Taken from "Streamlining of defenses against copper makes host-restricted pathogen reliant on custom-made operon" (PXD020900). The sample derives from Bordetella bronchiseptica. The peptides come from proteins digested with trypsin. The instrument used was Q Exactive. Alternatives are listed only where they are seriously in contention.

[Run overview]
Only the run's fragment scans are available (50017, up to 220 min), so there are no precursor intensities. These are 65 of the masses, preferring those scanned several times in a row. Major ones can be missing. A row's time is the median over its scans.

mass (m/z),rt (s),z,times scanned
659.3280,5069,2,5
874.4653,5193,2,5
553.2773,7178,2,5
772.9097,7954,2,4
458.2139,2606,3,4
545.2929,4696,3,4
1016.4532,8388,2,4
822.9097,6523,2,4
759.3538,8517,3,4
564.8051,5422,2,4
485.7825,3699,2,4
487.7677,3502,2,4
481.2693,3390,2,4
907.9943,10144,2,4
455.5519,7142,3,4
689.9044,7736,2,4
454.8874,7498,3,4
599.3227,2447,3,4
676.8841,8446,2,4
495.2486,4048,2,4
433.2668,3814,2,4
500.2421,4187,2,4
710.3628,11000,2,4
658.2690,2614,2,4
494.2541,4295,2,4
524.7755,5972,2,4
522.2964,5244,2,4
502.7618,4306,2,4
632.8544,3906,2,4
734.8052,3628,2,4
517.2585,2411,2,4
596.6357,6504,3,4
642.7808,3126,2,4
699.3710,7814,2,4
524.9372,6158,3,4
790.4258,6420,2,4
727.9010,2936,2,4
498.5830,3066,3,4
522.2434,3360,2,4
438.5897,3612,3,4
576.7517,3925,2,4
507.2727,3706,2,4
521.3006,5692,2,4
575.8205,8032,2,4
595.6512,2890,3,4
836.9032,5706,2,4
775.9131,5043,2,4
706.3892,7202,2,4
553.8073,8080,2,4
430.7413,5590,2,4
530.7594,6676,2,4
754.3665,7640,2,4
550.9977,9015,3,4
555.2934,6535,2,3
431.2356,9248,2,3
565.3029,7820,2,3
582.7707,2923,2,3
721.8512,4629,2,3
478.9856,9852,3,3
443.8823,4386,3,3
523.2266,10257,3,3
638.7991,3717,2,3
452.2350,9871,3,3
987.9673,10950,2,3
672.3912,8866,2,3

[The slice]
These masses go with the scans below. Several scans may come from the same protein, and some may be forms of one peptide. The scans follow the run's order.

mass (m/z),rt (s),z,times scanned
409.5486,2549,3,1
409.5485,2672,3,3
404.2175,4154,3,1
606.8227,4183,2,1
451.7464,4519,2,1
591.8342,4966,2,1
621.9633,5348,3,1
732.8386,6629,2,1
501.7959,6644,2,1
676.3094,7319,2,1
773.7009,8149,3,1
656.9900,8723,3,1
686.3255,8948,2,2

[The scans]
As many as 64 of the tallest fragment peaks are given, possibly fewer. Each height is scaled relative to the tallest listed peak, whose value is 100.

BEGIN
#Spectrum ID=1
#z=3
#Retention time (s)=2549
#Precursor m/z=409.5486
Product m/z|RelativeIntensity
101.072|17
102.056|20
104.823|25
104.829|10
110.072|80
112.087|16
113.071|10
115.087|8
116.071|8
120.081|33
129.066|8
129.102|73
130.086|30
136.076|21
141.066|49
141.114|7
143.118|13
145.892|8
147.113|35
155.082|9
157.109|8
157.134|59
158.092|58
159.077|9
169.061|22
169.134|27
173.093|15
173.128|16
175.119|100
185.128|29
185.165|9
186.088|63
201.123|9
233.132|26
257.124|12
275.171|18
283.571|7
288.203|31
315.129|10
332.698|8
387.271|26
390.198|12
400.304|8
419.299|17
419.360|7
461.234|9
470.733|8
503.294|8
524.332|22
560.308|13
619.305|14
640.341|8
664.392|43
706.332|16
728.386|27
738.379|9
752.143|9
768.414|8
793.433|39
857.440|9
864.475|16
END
Marked peaks: 175.12: y1; 288.20: y2; 387.27: y3; 524.33: y4; 728.39: y6; 857.44: y7; 185.13: b2; 157.11: y1-18; 158.09: y1-17; 664.39: y6-64; 793.43: y7-64; 864.48: y8-64; 157.13: a2; 257.12: internal-ANA; 315.13: internal-NAE; 102.06: immonium E; 110.07: immonium H; 112.09: immonium R-17
Candidates:
1. IANAEGM(+15.99)HVIR, 99%
Protein: Glutamine--fructose-6-phosphate aminotransferase [isomerizing] (glmS, Q7WE36)

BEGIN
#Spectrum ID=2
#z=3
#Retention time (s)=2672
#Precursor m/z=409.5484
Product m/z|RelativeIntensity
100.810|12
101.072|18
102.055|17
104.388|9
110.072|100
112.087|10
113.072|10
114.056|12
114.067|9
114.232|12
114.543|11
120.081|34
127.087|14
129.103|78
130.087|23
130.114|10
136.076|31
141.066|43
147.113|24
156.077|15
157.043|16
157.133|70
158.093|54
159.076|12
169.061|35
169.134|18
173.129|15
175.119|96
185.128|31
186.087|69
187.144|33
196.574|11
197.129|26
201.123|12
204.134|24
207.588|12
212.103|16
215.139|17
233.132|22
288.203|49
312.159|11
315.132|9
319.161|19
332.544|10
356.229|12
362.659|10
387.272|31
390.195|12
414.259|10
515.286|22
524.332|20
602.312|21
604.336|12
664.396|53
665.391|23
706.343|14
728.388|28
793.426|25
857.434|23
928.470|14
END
The same precursor as scan 1, but 2 min later. The peaks in common include scan 1's b2, y1, y2, y3, y4, y6 and y7.
Marked peaks: 175.12: y1; 288.20: y2; 387.27: y3; 524.33: y4; 728.39: y6; 857.43: y7; 928.47: y8; 185.13: b2; 158.09: y1-17; 157.13: a2; 315.13: internal-NAE; 102.06: immonium E; 110.07: immonium H; 112.09: immonium R-17
Candidates:
1. IANAEGM(+15.99)HVIR, 99%
Protein: Glutamine--fructose-6-phosphate aminotransferase [isomerizing] (glmS, Q7WE36)

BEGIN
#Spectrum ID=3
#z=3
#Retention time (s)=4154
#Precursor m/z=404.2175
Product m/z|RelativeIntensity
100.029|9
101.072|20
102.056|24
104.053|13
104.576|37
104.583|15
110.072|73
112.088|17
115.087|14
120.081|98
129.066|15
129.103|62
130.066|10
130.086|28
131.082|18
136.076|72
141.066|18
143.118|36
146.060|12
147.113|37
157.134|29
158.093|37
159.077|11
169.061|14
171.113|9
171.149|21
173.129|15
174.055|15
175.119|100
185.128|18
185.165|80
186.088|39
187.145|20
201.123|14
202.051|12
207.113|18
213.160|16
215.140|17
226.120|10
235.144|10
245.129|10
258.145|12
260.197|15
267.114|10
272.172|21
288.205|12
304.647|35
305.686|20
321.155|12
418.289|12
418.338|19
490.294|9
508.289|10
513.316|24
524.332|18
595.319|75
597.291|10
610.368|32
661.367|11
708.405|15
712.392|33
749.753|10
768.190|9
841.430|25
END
Against scan 2, the neutral mass is about 15.99 Da lighter. The peaks in common include scan 2's b2, y1, y2 and y4. Shifted by that mass: scan 2's y6 to 712.39, y7 to 841.43.
Marked peaks: 175.12: y1; 288.21: y2; 524.33: y4; 712.39: y6; 841.43: y7; 185.13: b2; 158.09: y1-17; 157.13: a2; 102.06: immonium E; 104.05: immonium M; 110.07: immonium H; 112.09: immonium R-17
Candidates:
1. IANAEGMHVIR, 99%
Protein: Glutamine--fructose-6-phosphate aminotransferase [isomerizing] (glmS, Q7WE36)

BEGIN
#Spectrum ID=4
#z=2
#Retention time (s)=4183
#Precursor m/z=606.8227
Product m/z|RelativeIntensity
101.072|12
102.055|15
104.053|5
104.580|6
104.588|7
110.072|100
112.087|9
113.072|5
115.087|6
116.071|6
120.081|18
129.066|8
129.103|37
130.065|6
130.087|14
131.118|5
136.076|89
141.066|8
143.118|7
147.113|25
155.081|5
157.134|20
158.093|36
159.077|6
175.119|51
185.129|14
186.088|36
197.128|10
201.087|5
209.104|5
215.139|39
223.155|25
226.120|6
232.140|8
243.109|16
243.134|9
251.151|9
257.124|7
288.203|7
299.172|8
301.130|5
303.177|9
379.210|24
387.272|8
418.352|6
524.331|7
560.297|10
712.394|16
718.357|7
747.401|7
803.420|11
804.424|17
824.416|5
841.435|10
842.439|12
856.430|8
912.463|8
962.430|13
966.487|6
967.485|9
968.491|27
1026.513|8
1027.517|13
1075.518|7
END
Marked peaks: 175.12: y1; 288.20: y2; 387.27: y3; 524.33: y4; 712.39: y6; 841.44: y7; 1026.51: y9; 185.13: b2; 299.17: b3; 158.09: y1-17; 824.42: y7-17; 157.13: a2; 257.12: internal-ANA; 102.06: immonium E; 104.05: immonium M; 110.07: immonium H; 112.09: immonium R-17; 842.44: y7 isotope; 1027.52: y9 isotope
Candidates:
1. IANAEGMHVIR as its M+2 isotope, 99%
Protein: Glutamine--fructose-6-phosphate aminotransferase [isomerizing] (glmS, Q7WE36)

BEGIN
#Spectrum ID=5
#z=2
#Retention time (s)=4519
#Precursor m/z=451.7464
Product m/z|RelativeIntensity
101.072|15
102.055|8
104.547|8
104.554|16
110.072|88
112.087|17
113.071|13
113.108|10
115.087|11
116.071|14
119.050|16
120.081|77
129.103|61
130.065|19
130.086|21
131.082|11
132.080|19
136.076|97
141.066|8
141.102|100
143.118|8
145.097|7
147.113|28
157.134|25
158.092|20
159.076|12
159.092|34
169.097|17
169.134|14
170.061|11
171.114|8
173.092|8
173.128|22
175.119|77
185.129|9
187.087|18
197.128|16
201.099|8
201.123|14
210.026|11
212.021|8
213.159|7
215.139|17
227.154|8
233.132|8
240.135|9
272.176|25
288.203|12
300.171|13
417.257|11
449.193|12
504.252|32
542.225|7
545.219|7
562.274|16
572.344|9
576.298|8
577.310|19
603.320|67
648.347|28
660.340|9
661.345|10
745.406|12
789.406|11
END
Marked peaks: 175.12: y1; 504.25: y5; 603.32: y6; 789.41: y7; 300.17: b2; 158.09: y1-17; 272.18: a2; 112.09: immonium R-17; 159.09: immonium W
Candidates:
1. LWVGNASR, 70%
Protein: Selenide, water dikinase (selD, Q7WE97), if the peptide is right

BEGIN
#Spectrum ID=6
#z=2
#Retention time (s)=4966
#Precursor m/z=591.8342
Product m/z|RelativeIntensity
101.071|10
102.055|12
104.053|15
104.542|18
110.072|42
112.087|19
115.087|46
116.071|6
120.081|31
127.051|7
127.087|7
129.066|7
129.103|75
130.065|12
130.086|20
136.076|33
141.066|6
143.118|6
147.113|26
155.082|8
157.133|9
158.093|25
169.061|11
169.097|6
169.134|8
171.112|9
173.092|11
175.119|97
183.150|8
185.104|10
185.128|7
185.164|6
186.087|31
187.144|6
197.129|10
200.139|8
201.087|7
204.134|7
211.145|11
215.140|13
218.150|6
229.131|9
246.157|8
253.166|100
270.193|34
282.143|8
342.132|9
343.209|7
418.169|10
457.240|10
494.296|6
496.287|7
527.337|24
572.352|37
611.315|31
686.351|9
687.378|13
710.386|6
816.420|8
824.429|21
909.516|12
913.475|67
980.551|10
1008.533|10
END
Marked peaks: 175.12: y1; 246.16: y2; 572.35: y5; 687.38: y6; 816.42: y7; 913.48: y8; 457.24: y8^2+; 270.19: b2; 496.29: b4; 611.32: b5; 710.39: b6; 824.43: b7; 158.09: y1-17; 229.13: y2-17; 253.17: b2-17; 157.13: internal-LA-28; 185.13: internal-LA; 342.13: internal-PED; 102.06: immonium E; 112.09: immonium R-17
Candidates:
1. LRPEDVNLAR, 99%
Protein: Selenide, water dikinase (selD, Q7WE97)

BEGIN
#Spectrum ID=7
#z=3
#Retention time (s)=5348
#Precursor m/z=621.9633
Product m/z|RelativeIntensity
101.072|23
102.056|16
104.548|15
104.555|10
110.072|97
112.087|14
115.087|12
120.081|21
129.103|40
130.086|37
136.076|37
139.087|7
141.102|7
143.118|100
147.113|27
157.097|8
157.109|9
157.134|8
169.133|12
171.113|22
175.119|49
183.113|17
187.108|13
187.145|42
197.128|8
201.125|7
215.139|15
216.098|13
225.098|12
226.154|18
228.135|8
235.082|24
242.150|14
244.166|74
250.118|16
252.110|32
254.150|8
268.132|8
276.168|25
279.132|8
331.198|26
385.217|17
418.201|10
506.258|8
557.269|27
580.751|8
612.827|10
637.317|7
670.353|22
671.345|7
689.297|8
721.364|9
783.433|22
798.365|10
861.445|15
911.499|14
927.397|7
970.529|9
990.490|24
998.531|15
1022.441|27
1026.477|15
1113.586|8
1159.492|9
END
Marked peaks: 147.11: y1; 244.17: y2; 331.20: y3; 215.14: b2; 506.26: b4; 129.10: y1-18; 130.09: y1-17; 226.15: y2-18; 157.10: y3-18^2+; 197.13: b2-18; 187.15: a2; 101.07: immonium Q; 110.07: immonium H; 136.08: immonium Y
Candidates:
1. LTQYSHGAGC(+57.02)GC(+57.02)KISPK, 70%
Protein: Selenide, water dikinase (selD, Q7WE97), if the peptide is right
Probable co-eluting peptide: RIDGDILQSPK, charge 2, m/z 621.35; its peaks: 385.22: b3; 557.27: b5; 670.35: b6; 783.43: b7; 911.50: b8; 998.53: b9

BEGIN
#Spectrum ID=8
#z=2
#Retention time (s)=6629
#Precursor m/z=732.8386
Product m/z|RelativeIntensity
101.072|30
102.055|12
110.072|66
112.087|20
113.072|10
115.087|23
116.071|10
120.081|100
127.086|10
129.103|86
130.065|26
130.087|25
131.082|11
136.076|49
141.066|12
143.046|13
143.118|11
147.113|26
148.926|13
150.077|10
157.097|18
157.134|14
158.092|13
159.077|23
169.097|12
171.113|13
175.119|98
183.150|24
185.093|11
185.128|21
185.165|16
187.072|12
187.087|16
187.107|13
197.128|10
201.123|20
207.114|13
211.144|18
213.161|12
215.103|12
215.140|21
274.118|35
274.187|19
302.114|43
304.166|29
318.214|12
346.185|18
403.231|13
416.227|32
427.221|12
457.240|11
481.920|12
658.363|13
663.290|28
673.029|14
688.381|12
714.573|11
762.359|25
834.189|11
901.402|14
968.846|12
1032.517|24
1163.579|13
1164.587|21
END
Marked peaks: 175.12: y1; 416.23: y4; 658.36: y6; 1032.52: y9; 1163.58: y10; 302.11: b2; 158.09: y1-17; 274.12: a2; 112.09: immonium R-17
Candidates:
1. DWMC(+57.02)TLNKPGSR, 90%
Protein: Selenide, water dikinase (selD, Q7WE97)

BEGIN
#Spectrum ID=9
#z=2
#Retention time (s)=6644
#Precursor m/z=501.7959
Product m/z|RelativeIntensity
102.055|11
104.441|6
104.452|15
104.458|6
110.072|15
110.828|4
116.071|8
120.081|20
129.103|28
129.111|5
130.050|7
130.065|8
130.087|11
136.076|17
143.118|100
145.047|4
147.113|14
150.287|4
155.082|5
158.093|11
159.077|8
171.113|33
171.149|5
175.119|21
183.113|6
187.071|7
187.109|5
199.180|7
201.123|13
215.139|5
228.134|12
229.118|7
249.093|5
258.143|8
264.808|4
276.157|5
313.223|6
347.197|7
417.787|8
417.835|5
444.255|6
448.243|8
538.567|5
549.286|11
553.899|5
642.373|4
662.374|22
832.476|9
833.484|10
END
Marked peaks: 147.11: y1; 276.16: y2; 347.20: y3; 448.24: y4; 549.29: y5; 662.37: y6; 832.48: y8; 171.11: b2; 228.13: b3; 129.10: y1-18; 130.09: y1-17; 258.14: y2-18; 143.12: a2; 215.14: internal-LT; 102.06: immonium E
Candidates:
1. GIGILTTAEK, 99%
Protein: Selenide, water dikinase (selD, Q7WE97)

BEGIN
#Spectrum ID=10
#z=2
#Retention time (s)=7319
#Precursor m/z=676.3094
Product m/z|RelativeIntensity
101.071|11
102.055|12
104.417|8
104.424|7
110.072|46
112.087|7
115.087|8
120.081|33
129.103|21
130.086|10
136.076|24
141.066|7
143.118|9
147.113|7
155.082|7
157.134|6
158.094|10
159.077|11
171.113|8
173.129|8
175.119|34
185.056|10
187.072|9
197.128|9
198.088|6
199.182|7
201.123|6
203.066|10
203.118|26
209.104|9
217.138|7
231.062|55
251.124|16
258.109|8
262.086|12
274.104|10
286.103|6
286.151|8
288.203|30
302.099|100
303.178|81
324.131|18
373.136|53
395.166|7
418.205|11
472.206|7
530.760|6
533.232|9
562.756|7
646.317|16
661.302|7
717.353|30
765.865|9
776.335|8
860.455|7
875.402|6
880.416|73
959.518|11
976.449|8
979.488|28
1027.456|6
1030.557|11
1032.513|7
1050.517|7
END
Marked peaks: 175.12: y1; 303.18: y2; 418.21: y3; 533.23: y4; 646.32: y5; 717.35: y6; 880.42: y7; 979.49: y8; 1050.52: y9; 231.06: b2; 302.10: b3; 373.14: b4; 472.21: b5; 158.09: y1-17; 286.15: y2-17; 1032.51: y9-18; 203.07: a2; 274.10: a3; 143.12: internal-AV-28; 159.08: internal-DA-28; 171.11: internal-AV; 187.07: internal-DA; 258.11: internal-DAA; 101.07: immonium Q; 112.09: immonium R-17; 136.08: immonium Y
Candidates:
1. DDAAVYALDDQR, 99%
Protein: Selenide, water dikinase (selD, Q7WE97)

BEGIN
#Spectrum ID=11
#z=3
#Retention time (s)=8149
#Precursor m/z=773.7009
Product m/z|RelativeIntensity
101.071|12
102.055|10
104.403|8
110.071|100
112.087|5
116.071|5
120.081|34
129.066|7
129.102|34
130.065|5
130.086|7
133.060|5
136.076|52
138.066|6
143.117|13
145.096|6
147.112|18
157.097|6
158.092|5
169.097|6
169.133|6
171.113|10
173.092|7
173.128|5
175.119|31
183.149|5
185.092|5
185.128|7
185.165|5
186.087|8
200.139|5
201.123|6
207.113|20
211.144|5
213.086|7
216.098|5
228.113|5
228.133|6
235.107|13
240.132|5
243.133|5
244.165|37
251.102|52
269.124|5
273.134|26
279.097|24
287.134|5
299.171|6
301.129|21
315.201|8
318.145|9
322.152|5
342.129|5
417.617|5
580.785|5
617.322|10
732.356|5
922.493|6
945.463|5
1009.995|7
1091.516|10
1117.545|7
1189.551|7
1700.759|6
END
Marked peaks: 175.12: y1; 617.32: y5; 732.36: y6; 945.46: y8; 1117.55: y10; 1010.00: y18^2+; 1091.52: y19^2+; 301.13: b2; 158.09: y1-17; 273.13: a2; 269.12: internal-TAN-18; 287.13: internal-TAN; 102.06: immonium E; 110.07: immonium H; 112.09: immonium R-17; 120.08: immonium F; 136.08: immonium Y
Candidates:
1. HYSGERPLFDTANVDEEIAR, 90%
Protein: Ribonuclease G (L490_3238, A0ABR4RIQ4)

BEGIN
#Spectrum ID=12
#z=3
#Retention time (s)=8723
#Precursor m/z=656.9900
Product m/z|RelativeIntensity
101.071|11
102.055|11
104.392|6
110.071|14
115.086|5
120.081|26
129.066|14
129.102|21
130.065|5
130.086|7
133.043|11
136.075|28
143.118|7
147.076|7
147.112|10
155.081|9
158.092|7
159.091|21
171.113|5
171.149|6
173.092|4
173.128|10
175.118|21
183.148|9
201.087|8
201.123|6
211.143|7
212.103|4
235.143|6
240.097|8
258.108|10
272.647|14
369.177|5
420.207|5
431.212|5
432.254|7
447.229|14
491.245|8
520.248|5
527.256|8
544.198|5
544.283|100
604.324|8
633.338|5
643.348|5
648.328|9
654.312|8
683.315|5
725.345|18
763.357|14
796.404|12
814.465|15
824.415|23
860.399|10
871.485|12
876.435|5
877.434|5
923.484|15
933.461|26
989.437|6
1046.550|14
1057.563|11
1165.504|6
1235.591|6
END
Marked peaks: 175.12: y1; 447.23: y5; 544.28: y6; 272.65: y6^2+; 643.35: y7; 860.40: y9; 989.44: y10; 211.14: b2; 633.34: b6; 796.40: b7; 158.09: y1-17; 527.26: y6-17; 183.15: a2; 212.10: internal-PGG; 240.10: internal-AEG-18; 258.11: internal-AEG; 520.25: internal-PGVEH; 683.32: internal-PGVEHY; 102.06: immonium E; 110.07: immonium H; 133.04: immonium C(cam); 136.08: immonium Y
Candidates:
1. LPGVEHYLAEGC(+57.02)VPGGTGR, 99%
Protein: Selenide, water dikinase (selD, Q7WE97)

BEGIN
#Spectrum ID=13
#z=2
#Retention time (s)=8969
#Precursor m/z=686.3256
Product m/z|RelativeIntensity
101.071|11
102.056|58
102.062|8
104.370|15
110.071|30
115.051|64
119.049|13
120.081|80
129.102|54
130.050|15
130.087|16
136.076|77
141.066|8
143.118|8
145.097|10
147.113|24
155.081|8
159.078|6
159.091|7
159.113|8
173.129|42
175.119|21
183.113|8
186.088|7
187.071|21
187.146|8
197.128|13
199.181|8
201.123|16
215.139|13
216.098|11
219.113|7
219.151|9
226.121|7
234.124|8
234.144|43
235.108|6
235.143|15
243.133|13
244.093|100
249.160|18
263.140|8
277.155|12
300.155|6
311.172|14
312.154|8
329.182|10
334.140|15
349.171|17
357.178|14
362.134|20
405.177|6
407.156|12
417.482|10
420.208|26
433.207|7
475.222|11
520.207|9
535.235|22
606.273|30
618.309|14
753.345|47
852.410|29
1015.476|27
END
Marked peaks: 147.11: y1; 234.14: y2; 349.17: y3; 420.21: y4; 535.24: y5; 606.27: y6; 753.35: y7; 852.41: y8; 1015.48: y9; 115.05: b2; 244.09: b3; 357.18: b4; 129.10: y1-18; 130.09: y1-17; 216.10: a3; 329.18: a4; 159.08: internal-GE-28; 187.07: internal-GE; 215.14: internal-EL-28; 219.11: internal-FA; 235.14: internal-YV-28; 243.13: internal-EL; 249.16: internal-LY-28; 263.14: internal-YV; 277.16: internal-LY; 300.16: internal-GEL; 334.14: internal-FAD; 405.18: internal-FADA; 433.21: internal-VFAD; 102.06: immonium E; 120.08: immonium F; 136.08: immonium Y
Candidates:
1. GGELYVFADADSK, 99%
Protein: Glutamine--fructose-6-phosphate aminotransferase [isomerizing] (glmS, Q7WE36)

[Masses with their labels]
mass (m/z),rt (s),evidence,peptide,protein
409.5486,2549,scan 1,IANAEGM(+15.99)HVIR,glmS
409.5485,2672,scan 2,IANAEGM(+15.99)HVIR,glmS
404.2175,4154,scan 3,IANAEGMHVIR,glmS
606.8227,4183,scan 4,IANAEGMHVIR as its M+2 isotope,glmS
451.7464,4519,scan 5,LWVGNASR (uncertain),"selD, if the peptide is right"
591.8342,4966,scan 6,LRPEDVNLAR,selD
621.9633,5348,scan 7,LTQYSHGAGC(+57.02)GC(+57.02)KISPK (uncertain),"selD, if the peptide is right"
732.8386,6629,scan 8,DWMC(+57.02)TLNKPGSR,selD
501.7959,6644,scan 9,GIGILTTAEK,selD
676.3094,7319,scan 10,DDAAVYALDDQR,selD
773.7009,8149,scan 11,HYSGERPLFDTANVDEEIAR,Ribonuclease G (A0ABR4RIQ4)
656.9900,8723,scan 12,LPGVEHYLAEGC(+57.02)VPGGTGR,selD
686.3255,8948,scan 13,GGELYVFADADSK,glmS

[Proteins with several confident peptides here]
- Scans 1, 2, 3, 4 and 13: 2 peptides of Glutamine--fructose-6-phosphate aminotransferase [isomerizing] (glmS, Q7WE36). These scans cover residues 542-565 of its 610 residues.
- Scans 6, 8, 9, 10 and 12: 5 peptides of Selenide, water dikinase (selD, Q7WE97). These scans cover residues 49-60, 180-189, 193-214 and 257-275 of its 344 residues. Scans 5 and 7 may belong here too.